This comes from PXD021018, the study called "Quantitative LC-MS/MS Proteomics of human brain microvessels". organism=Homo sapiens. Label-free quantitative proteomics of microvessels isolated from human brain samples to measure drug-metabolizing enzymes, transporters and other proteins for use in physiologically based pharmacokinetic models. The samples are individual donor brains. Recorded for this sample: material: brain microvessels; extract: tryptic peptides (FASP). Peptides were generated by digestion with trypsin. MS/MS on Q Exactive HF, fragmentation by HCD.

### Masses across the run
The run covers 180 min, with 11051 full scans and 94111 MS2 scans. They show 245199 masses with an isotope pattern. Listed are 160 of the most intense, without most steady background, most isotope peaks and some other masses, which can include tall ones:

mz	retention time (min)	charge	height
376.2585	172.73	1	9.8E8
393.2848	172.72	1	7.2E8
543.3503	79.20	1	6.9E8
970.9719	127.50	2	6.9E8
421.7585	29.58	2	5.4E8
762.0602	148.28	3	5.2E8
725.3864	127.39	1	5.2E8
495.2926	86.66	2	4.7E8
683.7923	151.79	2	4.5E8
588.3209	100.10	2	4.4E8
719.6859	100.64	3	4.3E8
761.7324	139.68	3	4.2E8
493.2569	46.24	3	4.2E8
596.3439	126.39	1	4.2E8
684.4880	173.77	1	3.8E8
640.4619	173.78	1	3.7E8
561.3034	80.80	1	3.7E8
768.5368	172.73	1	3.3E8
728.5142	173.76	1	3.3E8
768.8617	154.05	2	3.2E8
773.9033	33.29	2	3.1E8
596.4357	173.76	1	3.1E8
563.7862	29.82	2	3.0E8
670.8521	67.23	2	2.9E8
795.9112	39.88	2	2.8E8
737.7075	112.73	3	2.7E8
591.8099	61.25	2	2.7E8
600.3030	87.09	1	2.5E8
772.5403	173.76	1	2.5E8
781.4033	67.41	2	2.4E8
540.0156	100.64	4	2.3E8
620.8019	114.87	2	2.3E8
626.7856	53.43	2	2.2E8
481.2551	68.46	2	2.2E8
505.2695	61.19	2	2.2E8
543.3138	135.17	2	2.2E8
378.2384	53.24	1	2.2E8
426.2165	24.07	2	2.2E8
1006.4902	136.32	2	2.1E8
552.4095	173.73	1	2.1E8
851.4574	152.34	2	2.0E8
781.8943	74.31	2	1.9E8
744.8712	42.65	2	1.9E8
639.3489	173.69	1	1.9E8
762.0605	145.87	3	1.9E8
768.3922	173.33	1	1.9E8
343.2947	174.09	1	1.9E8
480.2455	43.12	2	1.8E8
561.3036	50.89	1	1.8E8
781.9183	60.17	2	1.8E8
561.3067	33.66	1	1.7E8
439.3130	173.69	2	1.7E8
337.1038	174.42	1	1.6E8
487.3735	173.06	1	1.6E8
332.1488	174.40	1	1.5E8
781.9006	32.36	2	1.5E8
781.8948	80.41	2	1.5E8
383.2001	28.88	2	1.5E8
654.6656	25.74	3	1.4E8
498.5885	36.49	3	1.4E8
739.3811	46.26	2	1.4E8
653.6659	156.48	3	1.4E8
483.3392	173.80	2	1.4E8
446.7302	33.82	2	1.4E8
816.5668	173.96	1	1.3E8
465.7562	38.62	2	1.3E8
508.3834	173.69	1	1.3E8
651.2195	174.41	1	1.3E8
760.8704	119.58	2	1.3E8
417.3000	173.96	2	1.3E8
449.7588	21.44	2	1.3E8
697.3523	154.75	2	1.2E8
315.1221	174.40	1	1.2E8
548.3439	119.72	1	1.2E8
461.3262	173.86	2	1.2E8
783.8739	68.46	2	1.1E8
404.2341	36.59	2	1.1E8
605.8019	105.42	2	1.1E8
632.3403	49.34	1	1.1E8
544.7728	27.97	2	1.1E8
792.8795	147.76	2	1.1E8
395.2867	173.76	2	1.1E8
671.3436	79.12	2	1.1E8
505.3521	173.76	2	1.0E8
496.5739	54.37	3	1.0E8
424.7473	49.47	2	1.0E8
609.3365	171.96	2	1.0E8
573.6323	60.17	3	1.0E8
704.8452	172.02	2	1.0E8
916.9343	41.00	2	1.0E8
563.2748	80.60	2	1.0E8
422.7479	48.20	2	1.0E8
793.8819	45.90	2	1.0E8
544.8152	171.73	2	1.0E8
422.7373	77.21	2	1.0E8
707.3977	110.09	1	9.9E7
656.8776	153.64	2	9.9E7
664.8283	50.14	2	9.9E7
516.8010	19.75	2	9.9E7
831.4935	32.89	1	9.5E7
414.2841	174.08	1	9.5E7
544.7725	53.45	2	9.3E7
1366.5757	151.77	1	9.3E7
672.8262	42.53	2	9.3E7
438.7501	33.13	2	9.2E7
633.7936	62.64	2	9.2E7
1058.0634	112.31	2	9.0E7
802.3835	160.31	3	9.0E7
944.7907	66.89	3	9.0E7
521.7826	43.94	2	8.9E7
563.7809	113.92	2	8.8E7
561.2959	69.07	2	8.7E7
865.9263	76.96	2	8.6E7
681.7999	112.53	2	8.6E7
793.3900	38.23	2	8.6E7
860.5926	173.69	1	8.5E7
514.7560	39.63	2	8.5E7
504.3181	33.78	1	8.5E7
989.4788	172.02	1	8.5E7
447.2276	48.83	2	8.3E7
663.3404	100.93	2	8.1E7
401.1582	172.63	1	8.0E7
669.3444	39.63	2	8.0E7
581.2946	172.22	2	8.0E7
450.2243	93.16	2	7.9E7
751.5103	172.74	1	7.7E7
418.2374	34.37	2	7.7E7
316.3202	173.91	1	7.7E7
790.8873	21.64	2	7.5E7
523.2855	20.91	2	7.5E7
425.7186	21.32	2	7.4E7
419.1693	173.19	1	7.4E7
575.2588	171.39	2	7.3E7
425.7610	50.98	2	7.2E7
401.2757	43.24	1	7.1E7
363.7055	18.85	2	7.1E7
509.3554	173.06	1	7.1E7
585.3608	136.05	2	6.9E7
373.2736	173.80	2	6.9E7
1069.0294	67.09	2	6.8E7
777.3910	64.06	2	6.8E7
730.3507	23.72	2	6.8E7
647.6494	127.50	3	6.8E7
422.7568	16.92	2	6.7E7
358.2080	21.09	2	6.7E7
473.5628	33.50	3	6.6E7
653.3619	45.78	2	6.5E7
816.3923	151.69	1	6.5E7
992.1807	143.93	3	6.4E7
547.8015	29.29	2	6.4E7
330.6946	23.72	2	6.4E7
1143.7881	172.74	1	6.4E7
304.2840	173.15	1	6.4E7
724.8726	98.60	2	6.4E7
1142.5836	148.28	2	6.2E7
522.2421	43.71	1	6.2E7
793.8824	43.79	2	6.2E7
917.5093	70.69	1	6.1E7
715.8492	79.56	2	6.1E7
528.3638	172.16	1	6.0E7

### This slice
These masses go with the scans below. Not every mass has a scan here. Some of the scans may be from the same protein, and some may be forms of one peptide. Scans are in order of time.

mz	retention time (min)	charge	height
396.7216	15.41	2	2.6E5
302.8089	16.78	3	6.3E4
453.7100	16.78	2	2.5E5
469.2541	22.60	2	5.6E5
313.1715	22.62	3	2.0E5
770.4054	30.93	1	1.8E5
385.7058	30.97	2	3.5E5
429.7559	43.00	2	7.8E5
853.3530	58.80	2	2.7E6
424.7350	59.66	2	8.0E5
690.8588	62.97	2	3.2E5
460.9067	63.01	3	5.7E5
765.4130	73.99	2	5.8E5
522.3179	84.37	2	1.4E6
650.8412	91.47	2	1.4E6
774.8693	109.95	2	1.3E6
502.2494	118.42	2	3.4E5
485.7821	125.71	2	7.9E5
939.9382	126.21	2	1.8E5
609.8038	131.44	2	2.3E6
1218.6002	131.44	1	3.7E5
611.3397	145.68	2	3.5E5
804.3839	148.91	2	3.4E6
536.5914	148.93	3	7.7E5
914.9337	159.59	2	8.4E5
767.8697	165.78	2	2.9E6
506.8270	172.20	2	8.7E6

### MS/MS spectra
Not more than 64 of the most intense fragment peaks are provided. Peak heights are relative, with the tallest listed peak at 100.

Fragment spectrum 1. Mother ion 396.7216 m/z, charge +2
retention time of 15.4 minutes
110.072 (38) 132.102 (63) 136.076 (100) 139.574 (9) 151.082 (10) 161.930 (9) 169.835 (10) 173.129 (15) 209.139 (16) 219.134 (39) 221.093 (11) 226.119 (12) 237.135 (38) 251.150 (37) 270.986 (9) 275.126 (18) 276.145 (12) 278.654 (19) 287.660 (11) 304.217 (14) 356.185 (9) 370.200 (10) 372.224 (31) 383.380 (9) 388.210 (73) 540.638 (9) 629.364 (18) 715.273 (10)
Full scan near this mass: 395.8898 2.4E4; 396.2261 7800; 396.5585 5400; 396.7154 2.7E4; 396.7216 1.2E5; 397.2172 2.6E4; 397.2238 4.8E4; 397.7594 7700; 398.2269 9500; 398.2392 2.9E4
Top candidate: LHHVSSL (prob. 90%)
Protein: WD repeat-containing protein 1 (WDR1, O75083) (or a close relative)
Peak assignments:
  388.210 b3+
  132.102 y1+
  219.134 y2+
  237.135 internal HV
  110.072 H immonium
  251.150 b2+
  278.654 b5-H2O++
  275.126 internal HH
  209.139 internal HV-CO
  287.660 b5++
  370.200 b3-H2O+

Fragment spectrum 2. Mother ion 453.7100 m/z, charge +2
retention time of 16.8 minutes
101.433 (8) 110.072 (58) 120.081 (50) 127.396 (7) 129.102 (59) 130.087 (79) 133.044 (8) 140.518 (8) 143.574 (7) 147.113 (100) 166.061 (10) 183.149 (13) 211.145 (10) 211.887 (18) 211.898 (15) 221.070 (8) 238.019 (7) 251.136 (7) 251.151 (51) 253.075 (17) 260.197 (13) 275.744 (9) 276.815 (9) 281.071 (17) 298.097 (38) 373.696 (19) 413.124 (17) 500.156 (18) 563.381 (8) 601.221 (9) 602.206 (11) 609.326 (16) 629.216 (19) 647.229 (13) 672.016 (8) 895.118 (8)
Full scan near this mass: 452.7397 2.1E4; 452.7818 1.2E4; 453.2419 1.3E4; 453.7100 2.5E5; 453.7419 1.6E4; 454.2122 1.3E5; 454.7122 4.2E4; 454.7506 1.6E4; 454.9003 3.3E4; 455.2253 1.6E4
Top candidate: C[Carbamidomethyl]HDSFLK (prob. 99%)
Protein: Protein S100-A11 (S100A11, P31949)
Peak assignments:
  147.113 y1+
  130.087 y1-NH3+
  129.102 y1-H2O+
  110.072 H immonium
  120.081 F immonium
  298.097 b2+
  373.696 y6++
  629.216 b5-H2O+
  500.156 b4+
  413.124 b3+
  609.326 y5+
  647.229 b5+
  260.197 y2+
  133.044 a1+

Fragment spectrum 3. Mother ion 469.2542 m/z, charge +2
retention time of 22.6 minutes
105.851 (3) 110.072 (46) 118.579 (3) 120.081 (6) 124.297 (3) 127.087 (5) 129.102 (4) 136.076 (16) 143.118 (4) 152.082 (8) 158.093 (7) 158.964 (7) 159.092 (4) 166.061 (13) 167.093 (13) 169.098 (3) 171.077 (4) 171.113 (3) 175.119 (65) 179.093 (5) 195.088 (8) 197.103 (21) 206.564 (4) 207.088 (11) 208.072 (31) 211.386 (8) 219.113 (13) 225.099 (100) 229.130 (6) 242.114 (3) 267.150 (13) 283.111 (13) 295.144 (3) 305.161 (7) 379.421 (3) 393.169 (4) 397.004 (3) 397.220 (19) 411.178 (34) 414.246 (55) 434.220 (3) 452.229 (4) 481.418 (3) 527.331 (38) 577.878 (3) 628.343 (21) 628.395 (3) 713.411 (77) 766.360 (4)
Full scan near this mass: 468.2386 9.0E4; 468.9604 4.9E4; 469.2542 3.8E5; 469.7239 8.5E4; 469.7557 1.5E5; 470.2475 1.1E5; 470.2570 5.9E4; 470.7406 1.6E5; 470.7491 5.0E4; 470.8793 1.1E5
Top candidate: SHWLPAAR (prob. 98%)
Protein: EMILIN-1 (EMILIN1, Q9Y6C2)
Peak assignments:
  225.099 b2+
  713.411 y6+
  175.119 y1+
  414.246 y4+
  110.072 H immonium
  527.331 y5+
  411.178 b3+
  197.103 a2+
  397.220 y4-NH3+
  207.088 b2-H2O+
  158.093 y1-NH3+
  229.130 y2-NH3+
  159.092 W immonium
  393.169 b3-H2O+
  169.098 internal PA

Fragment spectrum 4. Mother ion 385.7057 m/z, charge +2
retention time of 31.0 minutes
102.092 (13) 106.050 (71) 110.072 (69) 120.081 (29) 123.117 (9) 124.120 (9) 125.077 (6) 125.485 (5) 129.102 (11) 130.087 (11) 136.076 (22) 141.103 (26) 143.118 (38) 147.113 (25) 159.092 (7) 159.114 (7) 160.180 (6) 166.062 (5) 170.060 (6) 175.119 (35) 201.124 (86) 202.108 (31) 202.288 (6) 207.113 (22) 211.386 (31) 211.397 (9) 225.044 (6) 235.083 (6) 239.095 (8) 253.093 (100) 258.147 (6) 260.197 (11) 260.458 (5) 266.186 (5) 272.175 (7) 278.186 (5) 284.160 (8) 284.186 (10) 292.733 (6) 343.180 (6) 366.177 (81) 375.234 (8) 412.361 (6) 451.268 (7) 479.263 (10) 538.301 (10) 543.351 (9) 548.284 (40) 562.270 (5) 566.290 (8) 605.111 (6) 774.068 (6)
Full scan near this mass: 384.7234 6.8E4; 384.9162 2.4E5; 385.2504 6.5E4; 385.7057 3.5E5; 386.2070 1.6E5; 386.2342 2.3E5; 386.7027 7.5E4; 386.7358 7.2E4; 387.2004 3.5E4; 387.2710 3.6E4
Top candidate: DHLLSVS (prob. 95%)
Protein: WD repeat-containing protein 1 (WDR1, O75083)
Peak assignments:
  253.093 b2+
  366.177 b3+
  106.050 y1+
  110.072 H immonium
  548.284 b5-H2O+
  538.301 a5+
  479.263 b4+
  566.290 b5+
  451.268 a4+
  235.083 b2-H2O+

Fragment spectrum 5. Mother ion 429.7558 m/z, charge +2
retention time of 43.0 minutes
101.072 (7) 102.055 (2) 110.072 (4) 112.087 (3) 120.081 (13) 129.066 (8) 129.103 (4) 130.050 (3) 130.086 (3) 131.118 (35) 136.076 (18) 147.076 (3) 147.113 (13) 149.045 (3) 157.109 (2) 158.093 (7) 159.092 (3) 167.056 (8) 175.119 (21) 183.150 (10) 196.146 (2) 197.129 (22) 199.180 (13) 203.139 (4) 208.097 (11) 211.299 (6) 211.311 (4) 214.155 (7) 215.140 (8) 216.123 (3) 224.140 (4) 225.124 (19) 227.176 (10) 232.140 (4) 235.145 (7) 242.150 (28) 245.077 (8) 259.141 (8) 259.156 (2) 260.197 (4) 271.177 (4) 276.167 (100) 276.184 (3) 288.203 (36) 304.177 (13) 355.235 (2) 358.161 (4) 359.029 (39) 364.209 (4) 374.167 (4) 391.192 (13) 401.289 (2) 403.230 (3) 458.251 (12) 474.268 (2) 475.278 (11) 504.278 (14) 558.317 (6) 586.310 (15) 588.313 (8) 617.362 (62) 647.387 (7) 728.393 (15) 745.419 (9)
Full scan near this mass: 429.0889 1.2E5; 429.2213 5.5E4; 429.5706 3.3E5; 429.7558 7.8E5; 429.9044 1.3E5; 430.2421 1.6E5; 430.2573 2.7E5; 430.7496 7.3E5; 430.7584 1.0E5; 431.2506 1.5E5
Top candidate: LQLLDTR (prob. 99%)
Protein: EMILIN-1 (EMILIN1, Q9Y6C2)
Peak assignments:
  276.167 y2+
  617.362 y5+
  242.150 b2+
  175.119 y1+
  225.124 b2-NH3+
  728.393 y6-NH3+
  504.278 y4+
  199.180 internal LL-CO
  391.192 y3+
  227.176 internal LL
  745.419 y6+
  259.141 y2-NH3+
  158.093 y1-NH3+
  101.072 Q immonium
  214.155 a2+
  364.209 y6-H2O++
  374.167 y3-NH3+
  224.140 b2-H2O+
  112.087 R-NH3 immonium
  157.109 y1-H2O+
  355.235 b3+

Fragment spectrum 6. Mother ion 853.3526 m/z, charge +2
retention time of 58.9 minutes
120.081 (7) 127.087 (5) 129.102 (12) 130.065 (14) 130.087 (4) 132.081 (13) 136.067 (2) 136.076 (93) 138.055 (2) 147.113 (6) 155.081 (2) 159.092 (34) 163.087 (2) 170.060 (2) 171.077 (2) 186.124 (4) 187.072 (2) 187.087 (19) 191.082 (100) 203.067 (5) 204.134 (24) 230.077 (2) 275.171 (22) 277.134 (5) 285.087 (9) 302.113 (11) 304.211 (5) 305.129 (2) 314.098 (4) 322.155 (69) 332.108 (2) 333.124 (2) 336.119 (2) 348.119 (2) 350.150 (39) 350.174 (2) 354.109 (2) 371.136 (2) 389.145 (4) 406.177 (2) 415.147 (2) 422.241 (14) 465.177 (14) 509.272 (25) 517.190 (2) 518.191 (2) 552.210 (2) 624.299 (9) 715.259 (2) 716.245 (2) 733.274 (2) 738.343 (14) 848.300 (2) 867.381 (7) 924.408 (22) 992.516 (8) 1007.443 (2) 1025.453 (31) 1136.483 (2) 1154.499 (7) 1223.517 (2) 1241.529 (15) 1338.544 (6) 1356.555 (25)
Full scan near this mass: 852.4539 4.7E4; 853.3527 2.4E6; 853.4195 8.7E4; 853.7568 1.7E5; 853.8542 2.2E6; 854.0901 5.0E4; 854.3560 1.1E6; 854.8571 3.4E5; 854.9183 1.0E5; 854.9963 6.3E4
Top candidate: YWDSETGENDSFAGK (prob. 99%)
Protein: WD repeat-containing protein 1 (WDR1, O75083)
Peak assignments:
  136.076 Y immonium
  322.155 a2+
  350.150 b2+
  159.092 W immonium
  1025.453 y10+
  1356.555 y13+
  509.272 y5+
  204.134 y2+
  924.408 y9+
  275.171 y3+
  1241.529 y12+
  465.177 b3+
  738.343 y7+
  422.241 y4+
  129.102 y1-H2O+
  302.113 internal WD
  624.299 y6+
  1154.499 y11+
  120.081 F immonium
  867.381 y8+
  1338.544 y13-H2O+
  147.113 y1+
  203.067 internal DS
  186.124 y2-H2O+
  389.145 internal WDS
  130.087 y1-NH3+
  314.098 internal DSE-H2O
  1007.443 y10-H2O+
  1136.483 y11-H2O+
  1223.517 y12-H2O+
  518.191 internal WDSE
  552.210 b4+
  187.072 internal GE
  332.108 internal DSE
  371.136 internal WDS-H2O
  230.077 internal ND

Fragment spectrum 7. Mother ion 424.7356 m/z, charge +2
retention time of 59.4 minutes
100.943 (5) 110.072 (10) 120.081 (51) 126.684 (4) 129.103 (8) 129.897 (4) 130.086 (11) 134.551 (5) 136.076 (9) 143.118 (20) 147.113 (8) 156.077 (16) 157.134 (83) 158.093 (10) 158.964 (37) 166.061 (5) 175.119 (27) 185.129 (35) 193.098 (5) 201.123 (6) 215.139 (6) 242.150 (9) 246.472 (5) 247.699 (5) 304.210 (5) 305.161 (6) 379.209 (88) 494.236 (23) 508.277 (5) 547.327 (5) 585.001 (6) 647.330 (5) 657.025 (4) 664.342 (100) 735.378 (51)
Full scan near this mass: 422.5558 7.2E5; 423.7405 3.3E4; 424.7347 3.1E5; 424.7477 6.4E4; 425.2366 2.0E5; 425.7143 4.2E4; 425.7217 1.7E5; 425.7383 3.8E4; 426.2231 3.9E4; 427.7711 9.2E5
Top candidate: LAGLDGFR (prob. 99%)
Protein: EMILIN-1 (EMILIN1, Q9Y6C2)
Peak assignments:
  664.342 y6+
  379.209 y3+
  157.134 a2+
  120.081 F immonium
  735.378 y7+
  185.129 b2+
  175.119 y1+
  494.236 y4+
  158.093 y1-NH3+
  242.150 b3+
  305.161 y2-NH3+

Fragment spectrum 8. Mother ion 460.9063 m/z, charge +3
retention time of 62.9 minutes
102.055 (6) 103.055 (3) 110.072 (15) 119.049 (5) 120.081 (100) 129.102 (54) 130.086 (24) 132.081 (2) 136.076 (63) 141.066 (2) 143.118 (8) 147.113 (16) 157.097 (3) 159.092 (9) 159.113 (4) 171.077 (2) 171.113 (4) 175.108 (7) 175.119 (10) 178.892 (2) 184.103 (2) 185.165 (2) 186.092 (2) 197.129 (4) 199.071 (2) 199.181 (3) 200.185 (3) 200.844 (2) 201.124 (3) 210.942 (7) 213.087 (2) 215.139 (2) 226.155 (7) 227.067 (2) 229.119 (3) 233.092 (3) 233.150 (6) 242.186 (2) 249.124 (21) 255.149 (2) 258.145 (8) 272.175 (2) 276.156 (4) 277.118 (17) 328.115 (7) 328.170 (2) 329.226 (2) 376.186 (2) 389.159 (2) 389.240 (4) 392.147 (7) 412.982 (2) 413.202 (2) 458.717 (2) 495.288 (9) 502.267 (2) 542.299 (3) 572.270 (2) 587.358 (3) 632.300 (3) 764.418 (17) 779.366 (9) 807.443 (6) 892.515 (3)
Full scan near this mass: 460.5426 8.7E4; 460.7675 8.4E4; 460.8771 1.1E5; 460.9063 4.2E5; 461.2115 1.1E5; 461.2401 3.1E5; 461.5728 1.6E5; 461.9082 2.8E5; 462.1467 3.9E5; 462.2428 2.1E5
Top candidate: FEDPKFEVIEK (prob. 99%)
Protein: ATP synthase peripheral stalk subunit F6, mitochondrial (ATP5PF, P18859)
Peak assignments:
  120.081 F immonium
  129.102 y1-H2O+
  130.086 y1-NH3+
  249.124 a2+
  764.418 y6+
  277.118 b2+
  147.113 y1+
  495.288 y8++
  258.145 y2-H2O+
  226.155 internal PK
  392.147 b3+
  102.055 E immonium
  389.240 y3+
  276.156 y2+
  892.515 y7+
  229.119 internal EV
  201.124 internal EV-CO
  502.267 internal PKFE
  376.186 internal FEV
  213.087 internal DP

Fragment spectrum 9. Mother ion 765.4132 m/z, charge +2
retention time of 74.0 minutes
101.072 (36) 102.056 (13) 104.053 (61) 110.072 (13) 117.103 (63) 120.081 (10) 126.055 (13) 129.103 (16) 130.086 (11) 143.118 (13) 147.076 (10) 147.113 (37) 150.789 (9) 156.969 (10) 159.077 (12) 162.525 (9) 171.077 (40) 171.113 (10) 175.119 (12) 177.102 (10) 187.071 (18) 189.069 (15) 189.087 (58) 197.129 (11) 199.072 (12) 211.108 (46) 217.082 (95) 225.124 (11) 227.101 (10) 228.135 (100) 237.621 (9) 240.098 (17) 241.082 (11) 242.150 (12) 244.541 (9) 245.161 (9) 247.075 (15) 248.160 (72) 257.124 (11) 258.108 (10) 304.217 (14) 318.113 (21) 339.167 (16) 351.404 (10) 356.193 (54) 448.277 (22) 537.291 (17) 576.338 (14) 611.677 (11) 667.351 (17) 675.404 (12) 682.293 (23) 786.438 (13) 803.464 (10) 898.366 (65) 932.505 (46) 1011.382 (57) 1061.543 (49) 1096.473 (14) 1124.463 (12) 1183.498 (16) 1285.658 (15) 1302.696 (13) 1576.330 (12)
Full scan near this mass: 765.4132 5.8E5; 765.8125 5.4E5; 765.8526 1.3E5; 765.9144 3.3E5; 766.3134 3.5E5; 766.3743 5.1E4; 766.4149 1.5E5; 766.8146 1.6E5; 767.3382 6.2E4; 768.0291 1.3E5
Top candidate: VQQLEEQVQSLTK (prob. 99%)
Protein: EMILIN-1 (EMILIN1, Q9Y6C2)
Peak assignments:
  228.135 b2+
  248.160 y2+
  356.193 b3+
  1061.543 y9+
  211.108 b2-NH3+
  932.505 y8+
  147.113 y1+
  101.072 Q immonium
  448.277 y4+
  129.103 y1-H2O+
  339.167 b3-NH3+
  1285.658 y11-NH3+
  576.338 y5+
  786.438 y7-NH3+
  102.056 E immonium
  1302.696 y11+
  675.404 y6+
  130.086 y1-NH3+
  803.464 y7+

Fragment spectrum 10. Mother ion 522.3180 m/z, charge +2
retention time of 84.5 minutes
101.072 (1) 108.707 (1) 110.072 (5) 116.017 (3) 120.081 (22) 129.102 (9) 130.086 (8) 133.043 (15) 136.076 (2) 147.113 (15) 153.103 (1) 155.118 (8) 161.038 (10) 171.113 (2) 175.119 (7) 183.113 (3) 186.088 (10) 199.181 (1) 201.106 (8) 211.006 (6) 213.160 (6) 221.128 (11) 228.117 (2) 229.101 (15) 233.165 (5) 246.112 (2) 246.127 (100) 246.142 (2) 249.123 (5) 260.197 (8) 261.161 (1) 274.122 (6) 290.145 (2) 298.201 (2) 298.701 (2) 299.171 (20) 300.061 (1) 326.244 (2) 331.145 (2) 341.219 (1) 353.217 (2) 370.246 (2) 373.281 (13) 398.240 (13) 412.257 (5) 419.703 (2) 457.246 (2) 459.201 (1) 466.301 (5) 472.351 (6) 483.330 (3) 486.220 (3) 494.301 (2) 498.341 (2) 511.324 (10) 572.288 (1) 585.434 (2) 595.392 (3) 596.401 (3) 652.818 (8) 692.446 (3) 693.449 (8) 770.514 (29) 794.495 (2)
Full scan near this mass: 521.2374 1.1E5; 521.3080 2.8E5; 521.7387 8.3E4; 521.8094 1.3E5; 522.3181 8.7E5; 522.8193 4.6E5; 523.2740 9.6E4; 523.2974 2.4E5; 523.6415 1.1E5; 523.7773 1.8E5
Top candidate: C[Carbamidomethyl]IGQIVLLK (prob. 99%)
Protein: WD repeat-containing protein 1 (WDR1, O75083)
Peak assignments:
  246.127 a2+
  770.514 y7+
  299.171 internal IGQ
  133.043 a1+
  147.113 y1+
  398.240 internal GQIV
  373.281 y3+
  186.088 internal GQ
  129.102 y1-H2O+
  260.197 y2+
  130.086 y1-NH3+
  472.351 y4+
  274.122 b2+
  213.160 internal IV
  412.257 internal IGQI
  585.434 y5+
  171.113 internal IG
  331.145 b3+
  326.244 internal IVL
  459.201 b4+
  341.219 internal QIV
  572.288 b5+
  101.072 Q immonium

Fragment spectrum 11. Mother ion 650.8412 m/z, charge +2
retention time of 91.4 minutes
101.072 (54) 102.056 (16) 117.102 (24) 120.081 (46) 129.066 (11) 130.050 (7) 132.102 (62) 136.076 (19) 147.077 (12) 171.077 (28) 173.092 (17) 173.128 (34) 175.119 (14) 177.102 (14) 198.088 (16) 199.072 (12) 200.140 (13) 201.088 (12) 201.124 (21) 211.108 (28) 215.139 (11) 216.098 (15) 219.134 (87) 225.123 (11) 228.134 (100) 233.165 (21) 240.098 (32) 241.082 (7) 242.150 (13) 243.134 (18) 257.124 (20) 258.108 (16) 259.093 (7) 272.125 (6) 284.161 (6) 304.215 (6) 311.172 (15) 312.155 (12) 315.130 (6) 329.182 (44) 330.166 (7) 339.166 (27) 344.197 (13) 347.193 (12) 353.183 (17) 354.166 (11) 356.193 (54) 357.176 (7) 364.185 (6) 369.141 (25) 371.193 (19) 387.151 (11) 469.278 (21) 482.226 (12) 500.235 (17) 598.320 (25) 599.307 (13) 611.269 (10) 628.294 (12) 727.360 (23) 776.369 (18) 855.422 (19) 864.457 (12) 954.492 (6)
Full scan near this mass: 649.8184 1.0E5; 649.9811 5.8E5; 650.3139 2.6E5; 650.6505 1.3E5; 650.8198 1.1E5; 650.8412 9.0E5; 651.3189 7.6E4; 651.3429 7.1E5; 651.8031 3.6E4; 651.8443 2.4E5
Against scan 9, the neutral mass is about 229.14 Da lighter. Shared peaks include that scan's b2+ and b3+. Moved by the same mass: that scan's y4+ to 219.134 (y2+ here), y5+ to 347.193 (y3+ here).
Top candidate: VQQLEEQVQSL (prob. 99%)
Protein: EMILIN-1 (EMILIN1, Q9Y6C2)
Peak assignments:
  228.134 b2+
  219.134 y2+
  132.102 y1+
  101.072 Q immonium
  356.193 b3+
  329.182 y3-H2O+
  240.098 internal EQ-H2O
  211.108 b2-NH3+
  339.166 b3-NH3+
  369.141 internal EEQ-H2O
  598.320 b5+
  727.360 b6+
  201.124 y2-H2O+
  469.278 b4+
  257.124 internal QQ
  371.193 internal QLE
  855.422 b7+
  243.134 internal LE
  353.183 internal QLE-H2O
  500.235 internal QLEE
  198.088 internal QS-H2O
  258.108 internal EQ
  102.056 E immonium
  216.098 internal QS
  200.140 a2+
  242.150 internal QL
  347.193 y3+
  225.123 internal LE-H2O
  215.139 internal LE-CO
  387.151 internal EEQ
  259.093 internal EE
  241.082 internal EE-H2O
  357.176 internal EQV
  330.166 y3-NH3+
  954.492 b8+

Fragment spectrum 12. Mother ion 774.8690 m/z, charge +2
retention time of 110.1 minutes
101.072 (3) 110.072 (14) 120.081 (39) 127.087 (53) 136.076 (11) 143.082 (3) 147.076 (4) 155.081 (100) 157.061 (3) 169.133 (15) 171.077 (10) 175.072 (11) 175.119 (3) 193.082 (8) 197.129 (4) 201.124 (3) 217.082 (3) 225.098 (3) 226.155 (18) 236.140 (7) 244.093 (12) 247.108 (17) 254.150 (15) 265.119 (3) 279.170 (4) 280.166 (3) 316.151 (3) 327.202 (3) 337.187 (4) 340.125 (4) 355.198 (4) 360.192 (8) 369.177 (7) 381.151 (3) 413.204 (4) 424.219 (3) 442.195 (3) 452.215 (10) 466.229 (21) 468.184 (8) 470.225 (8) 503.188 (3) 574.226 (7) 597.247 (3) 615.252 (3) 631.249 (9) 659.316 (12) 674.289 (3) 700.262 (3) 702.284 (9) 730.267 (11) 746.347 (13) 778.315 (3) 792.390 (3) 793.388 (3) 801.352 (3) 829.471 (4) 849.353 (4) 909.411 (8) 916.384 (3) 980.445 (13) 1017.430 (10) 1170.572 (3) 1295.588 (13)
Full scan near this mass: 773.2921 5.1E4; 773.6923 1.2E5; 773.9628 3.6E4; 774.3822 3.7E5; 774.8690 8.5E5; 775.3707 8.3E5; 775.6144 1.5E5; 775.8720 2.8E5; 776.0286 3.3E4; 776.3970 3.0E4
Top candidate: GPVTDVAYSHDGAFL (prob. 99%)
Protein: WD repeat-containing protein 1 (WDR1, O75083)
Peak assignments:
  155.081 b2+
  127.087 a2+
  120.081 F immonium
  226.155 a3+
  254.150 b3+
  169.133 internal PV-CO
  110.072 H immonium
  746.347 y7+
  1295.588 y12+
  980.445 y9+
  244.093 internal DGA
  659.316 y6+
  136.076 Y immonium
  452.215 b5-H2O+
  909.411 y8+
  470.225 b5+
  236.140 b3-H2O+
  337.187 b4-H2O+
  355.198 b4+
  279.170 y2+
  413.204 internal PVTD
  197.129 internal PV
  340.125 internal SHD
  503.188 internal YSHD
  381.151 internal HDGA
  316.151 internal VTD
  201.124 internal VT
  225.098 internal SH
  327.202 a4+
  217.082 internal TD

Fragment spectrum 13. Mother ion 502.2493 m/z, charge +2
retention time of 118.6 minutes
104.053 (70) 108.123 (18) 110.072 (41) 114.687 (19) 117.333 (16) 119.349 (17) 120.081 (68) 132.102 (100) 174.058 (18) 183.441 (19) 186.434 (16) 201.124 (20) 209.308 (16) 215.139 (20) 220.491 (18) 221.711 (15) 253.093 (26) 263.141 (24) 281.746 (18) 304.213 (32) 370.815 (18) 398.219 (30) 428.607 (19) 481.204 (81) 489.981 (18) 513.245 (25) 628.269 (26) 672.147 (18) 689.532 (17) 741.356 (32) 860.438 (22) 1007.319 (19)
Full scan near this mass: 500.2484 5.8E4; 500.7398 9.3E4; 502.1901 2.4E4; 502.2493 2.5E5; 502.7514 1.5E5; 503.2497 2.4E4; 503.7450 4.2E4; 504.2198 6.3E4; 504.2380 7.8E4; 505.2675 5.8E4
Top candidate: IFHDLDML (prob. 95%)
Protein: Serine beta-lactamase-like protein LACTB, mitochondrial (LACTB, P83111)
Peak assignments:
  132.102 y1+
  481.204 internal HDLD
  104.053 M immonium
  120.081 F immonium
  110.072 H immonium
  741.356 b6+
  398.219 b3+
  253.093 internal HD
  513.245 b4+
  263.141 y2+

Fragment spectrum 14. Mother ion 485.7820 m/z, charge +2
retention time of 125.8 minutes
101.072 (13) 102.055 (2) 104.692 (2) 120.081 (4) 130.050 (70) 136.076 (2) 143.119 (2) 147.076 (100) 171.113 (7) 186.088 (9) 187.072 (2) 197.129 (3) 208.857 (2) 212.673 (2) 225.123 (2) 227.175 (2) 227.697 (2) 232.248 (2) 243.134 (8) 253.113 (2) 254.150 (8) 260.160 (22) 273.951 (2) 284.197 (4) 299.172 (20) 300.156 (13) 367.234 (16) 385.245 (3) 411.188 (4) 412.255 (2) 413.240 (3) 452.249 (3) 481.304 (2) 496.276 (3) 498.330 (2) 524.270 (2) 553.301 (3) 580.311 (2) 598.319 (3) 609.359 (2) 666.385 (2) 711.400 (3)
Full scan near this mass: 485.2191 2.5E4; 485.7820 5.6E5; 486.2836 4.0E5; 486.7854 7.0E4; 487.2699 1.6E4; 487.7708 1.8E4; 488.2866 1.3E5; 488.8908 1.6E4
Top candidate: LGQLEGLLQ (prob. 99%)
Protein: EMILIN-1 (EMILIN1, Q9Y6C2)
Peak assignments:
  147.076 y1+
  130.050 y1-NH3+
  260.160 y2+
  299.172 b3+
  101.072 Q immonium
  300.156 internal LEG
  186.088 internal GQ
  243.134 y2-NH3+
  171.113 b2+
  284.197 internal GLL
  413.240 y4-NH3+
  598.319 b6+
  711.400 b7+
  580.311 b6-H2O+
  102.055 E immonium
  143.119 a2+
  187.072 internal EG
  524.270 b5-NH3+
  412.255 b4+
  227.175 internal LL

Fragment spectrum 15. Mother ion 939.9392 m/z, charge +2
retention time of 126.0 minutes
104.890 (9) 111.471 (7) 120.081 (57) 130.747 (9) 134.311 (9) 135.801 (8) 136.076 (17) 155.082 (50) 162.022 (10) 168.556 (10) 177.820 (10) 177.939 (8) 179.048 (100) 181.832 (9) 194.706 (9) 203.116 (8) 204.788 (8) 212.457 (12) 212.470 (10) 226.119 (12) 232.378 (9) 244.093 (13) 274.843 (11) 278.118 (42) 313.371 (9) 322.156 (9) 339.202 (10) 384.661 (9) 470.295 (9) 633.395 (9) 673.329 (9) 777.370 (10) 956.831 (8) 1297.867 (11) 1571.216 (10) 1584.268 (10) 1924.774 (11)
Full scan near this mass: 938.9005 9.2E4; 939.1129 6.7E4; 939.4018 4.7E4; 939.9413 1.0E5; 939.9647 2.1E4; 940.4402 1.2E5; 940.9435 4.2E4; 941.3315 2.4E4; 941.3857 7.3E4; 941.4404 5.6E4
Top candidate: GPVTDVAYSHDGAFLAVC[Carbamidomethyl] (prob. 60%)
Protein: WD repeat-containing protein 1 (WDR1, O75083), if the peptide is right
Peak assignments:
  179.048 y1+
  120.081 F immonium
  155.082 b2+
  278.118 y2+
  136.076 Y immonium
  244.093 internal DGA

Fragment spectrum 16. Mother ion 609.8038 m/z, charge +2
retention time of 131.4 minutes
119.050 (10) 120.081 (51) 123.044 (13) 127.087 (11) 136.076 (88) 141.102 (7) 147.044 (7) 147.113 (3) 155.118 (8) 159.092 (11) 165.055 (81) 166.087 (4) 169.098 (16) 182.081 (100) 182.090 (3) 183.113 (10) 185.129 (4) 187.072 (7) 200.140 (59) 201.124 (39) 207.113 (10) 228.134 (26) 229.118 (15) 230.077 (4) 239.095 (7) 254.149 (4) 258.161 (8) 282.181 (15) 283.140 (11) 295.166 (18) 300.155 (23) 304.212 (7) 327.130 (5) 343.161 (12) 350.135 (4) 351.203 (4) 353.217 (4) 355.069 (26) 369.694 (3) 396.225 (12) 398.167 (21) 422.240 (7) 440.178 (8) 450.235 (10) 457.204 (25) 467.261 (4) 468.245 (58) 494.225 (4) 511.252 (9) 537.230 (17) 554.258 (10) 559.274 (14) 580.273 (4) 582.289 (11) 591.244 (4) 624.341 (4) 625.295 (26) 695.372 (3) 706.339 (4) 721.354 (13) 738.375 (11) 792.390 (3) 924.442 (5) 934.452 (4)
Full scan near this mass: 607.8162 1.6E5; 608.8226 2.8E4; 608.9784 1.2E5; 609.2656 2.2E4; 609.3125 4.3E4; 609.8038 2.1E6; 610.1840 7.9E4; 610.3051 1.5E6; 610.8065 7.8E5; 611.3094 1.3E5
Top candidate: NIDNPALADIY (prob. 99%)
Protein: WD repeat-containing protein 1 (WDR1, O75083)
Peak assignments:
  182.081 y1+
  136.076 Y immonium
  200.140 a2+
  468.245 internal PALAD
  201.124 internal ID-CO
  228.134 b2+
  625.295 b6+
  457.204 b4+
  300.155 internal LAD
  398.167 internal DNPA
  295.166 y2+
  537.230 b5-NH3+
  169.098 internal PA
  282.181 internal PAL
  229.118 internal ID
  721.354 b7-NH3+
  343.161 b3+
  396.225 internal NPAL
  738.375 b7+
  283.140 internal NPA
  554.258 b5+
  440.178 b4-NH3+
  141.102 internal PA-CO
  187.072 internal AD
  327.130 internal DNP
  924.442 b9+
  185.129 internal AL
  353.217 internal PALA
  230.077 internal DN
  792.390 b8-NH3+

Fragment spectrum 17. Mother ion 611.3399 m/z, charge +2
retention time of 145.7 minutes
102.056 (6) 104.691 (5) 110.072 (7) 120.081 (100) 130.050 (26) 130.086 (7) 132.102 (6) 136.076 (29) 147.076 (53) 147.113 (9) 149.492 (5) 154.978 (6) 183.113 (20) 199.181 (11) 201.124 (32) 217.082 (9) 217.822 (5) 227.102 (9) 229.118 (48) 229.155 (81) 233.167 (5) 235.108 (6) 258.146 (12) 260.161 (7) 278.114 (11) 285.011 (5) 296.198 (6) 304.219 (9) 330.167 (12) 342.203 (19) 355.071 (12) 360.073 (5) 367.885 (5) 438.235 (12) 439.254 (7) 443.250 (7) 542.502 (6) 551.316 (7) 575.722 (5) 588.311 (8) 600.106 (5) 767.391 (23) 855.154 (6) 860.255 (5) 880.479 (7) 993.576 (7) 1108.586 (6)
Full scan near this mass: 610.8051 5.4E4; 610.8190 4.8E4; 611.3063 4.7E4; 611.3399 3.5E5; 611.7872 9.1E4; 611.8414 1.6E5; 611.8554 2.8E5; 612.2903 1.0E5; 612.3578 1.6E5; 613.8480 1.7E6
Top candidate: LDLLSELYQK (prob. 99%)
Protein: Integrator complex subunit 3 (INTS3, Q68E01)
Peak assignments:
  229.118 b2+
  201.124 a2+
  136.076 Y immonium
  767.391 y6+
  342.203 b3+
  330.167 internal LSE
  438.235 y3+
  258.146 y2-NH3+
  147.113 y1+
  130.086 y1-NH3+
  880.479 y7+
  443.250 internal LLSE
  551.316 y4+
  1108.586 y9+
  102.056 E immonium

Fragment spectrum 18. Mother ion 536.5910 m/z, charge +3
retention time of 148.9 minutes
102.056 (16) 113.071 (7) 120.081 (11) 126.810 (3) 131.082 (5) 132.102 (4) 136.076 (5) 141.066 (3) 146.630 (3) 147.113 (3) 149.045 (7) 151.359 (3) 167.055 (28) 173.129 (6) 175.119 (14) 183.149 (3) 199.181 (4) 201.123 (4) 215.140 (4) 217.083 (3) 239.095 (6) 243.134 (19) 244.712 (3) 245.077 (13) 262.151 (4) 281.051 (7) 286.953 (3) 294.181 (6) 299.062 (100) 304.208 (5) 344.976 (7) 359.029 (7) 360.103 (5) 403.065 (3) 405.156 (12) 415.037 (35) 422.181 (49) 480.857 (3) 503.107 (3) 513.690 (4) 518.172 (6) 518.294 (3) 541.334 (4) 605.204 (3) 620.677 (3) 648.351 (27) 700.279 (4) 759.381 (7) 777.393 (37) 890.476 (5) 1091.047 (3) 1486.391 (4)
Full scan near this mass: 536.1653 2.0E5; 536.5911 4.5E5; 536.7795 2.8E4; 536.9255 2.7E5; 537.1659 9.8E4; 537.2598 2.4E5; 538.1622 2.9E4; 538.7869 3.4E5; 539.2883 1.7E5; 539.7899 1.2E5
Top candidate: GTDEDSLIEIIC[Carbamidomethyl]SR (prob. 99%)
Protein: Annexin A2 (ANXA2, P07355) (or a close relative)
Peak assignments:
  422.181 y3+
  777.393 y6+
  648.351 y5+
  102.056 E immonium
  175.119 y1+
  405.156 y3-NH3+
  759.381 y6-H2O+
  518.172 b5+
  131.082 a2+
  360.103 internal DED
  890.476 y7+
  700.279 b7-H2O+
  262.151 y2+
  605.204 b6+
  141.066 b2-H2O+

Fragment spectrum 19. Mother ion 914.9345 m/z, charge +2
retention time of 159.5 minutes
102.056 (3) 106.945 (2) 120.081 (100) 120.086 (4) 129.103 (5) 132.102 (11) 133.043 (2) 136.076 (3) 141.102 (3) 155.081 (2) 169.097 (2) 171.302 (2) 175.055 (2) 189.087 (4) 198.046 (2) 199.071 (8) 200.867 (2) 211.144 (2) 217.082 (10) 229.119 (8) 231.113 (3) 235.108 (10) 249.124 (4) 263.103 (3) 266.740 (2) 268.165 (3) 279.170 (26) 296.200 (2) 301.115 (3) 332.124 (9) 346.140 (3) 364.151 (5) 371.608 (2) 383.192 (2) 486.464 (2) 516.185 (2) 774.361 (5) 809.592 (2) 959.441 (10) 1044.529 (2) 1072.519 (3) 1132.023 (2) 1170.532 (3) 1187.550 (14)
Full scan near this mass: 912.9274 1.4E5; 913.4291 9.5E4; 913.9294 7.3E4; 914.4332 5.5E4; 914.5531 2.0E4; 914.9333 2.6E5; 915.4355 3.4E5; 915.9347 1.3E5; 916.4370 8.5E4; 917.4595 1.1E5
Top candidate: KLDTNSDGQLDFSEFL (prob. 90%)
Protein: Protein S100-A11 (S100A11, P31949)
Peak assignments:
  120.081 F immonium
  279.170 y2+
  1187.550 b11+
  132.102 y1+
  959.441 b9+
  235.108 internal FS
  217.082 internal DT
  229.119 internal LD
  199.071 internal DT-H2O
  774.361 b7+
  364.151 internal FSE
  189.087 internal DT-CO
  263.103 internal DF
  102.056 E immonium
  346.140 internal FSE-H2O
  301.115 internal DGQ
  1072.519 b10+
  1170.532 y10+
  1044.529 a10+

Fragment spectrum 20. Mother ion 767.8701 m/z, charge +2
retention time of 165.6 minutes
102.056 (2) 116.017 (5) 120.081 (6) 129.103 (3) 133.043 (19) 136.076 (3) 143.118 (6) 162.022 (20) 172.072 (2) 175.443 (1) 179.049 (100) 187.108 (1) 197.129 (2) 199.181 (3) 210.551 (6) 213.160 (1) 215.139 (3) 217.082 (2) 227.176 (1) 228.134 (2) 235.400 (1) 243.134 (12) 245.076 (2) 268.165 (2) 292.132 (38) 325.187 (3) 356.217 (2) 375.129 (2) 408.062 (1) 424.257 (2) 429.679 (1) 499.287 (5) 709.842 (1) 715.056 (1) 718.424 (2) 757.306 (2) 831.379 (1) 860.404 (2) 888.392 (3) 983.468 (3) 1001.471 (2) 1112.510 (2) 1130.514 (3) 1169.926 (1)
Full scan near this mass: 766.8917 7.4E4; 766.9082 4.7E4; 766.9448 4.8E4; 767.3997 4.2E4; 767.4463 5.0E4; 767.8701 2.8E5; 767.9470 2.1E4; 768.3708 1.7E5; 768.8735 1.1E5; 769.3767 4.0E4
Top candidate: GLGTDEDSLIEIIC[Carbamidomethyl] (prob. 90%)
Protein: Annexin A2 (ANXA2, P07355) (or a close relative)
Peak assignments:
  179.049 y1+
  292.132 y2+
  133.043 C(cam) immonium
  243.134 internal IE
  143.118 a2+
  215.139 internal IE-CO
  983.468 b10-H2O+
  888.392 b9+
  1130.514 b11+
  199.181 internal LI-CO
  245.076 internal DE
  102.056 E immonium
  1001.471 b10+
  1112.510 b11-H2O+
  356.217 internal LIE
  757.306 b8-H2O+
  217.082 internal TD
  228.134 b3+
  227.176 internal LI

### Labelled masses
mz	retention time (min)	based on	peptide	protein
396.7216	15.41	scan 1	LHHVSSL	WDR1 (or a close relative)
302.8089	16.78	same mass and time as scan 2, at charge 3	C[Carbamidomethyl]HDSFLK	S100A11
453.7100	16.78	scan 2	C[Carbamidomethyl]HDSFLK	S100A11
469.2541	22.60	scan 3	SHWLPAAR	EMILIN1
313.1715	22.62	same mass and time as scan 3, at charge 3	SHWLPAAR	EMILIN1
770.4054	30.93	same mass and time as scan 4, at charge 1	DHLLSVS	WDR1
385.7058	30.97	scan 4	DHLLSVS	WDR1
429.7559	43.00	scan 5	LQLLDTR	EMILIN1
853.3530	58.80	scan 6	YWDSETGENDSFAGK	WDR1
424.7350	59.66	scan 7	LAGLDGFR	EMILIN1
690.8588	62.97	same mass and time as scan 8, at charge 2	FEDPKFEVIEK	ATP5PF
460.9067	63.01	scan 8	FEDPKFEVIEK	ATP5PF
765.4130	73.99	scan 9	VQQLEEQVQSLTK	EMILIN1
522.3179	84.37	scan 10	C[Carbamidomethyl]IGQIVLLK	WDR1
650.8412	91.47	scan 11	VQQLEEQVQSL	EMILIN1
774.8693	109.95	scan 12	GPVTDVAYSHDGAFL	WDR1
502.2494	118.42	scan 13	IFHDLDML	LACTB
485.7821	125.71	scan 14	LGQLEGLLQ	EMILIN1
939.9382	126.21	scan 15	GPVTDVAYSHDGAFLAVC[Carbamidomethyl] (uncertain)	WDR1, if the peptide is right
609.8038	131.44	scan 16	NIDNPALADIY	WDR1
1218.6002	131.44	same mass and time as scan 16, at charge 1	NIDNPALADIY	WDR1
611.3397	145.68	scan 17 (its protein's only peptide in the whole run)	LDLLSELYQK	INTS3 (rests on one peptide)
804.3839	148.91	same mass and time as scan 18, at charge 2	GTDEDSLIEIIC[Carbamidomethyl]SR	ANXA2 (or a close relative)
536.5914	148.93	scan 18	GTDEDSLIEIIC[Carbamidomethyl]SR	ANXA2 (or a close relative)
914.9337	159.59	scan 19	KLDTNSDGQLDFSEFL	S100A11
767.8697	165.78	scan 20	GLGTDEDSLIEIIC[Carbamidomethyl]	ANXA2 (or a close relative)
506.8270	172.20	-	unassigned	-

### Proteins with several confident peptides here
- Scans 1, 4, 6, 10, 12 and 16: 6 peptides of WD repeat-containing protein 1 (WDR1, O75083). These scans cover residues 44-54, 290-296, 348-362, 425-433, 490-504 and 576-582 of its 606 residues. 1 of the peptides could also come from a close relative. Scan 15 may belong here too.
- Scans 2 and 19: 2 peptides of Protein S100-A11 (S100A11, P31949). These scans cover residues 66-81 and 91-97 of its 105 residues.
- Scans 3, 5, 7, 9, 11 and 14: 6 peptides of EMILIN-1 (EMILIN1, Q9Y6C2). These scans cover residues 178-190, 244-250, 306-313, 436-443 and 567-575 of its 1016 residues.
- Scans 18 and 20: 2 peptides of Annexin A2 (ANXA2, P07355). These scans cover residues 120-135 of its 339 residues. Each could also come from a close relative.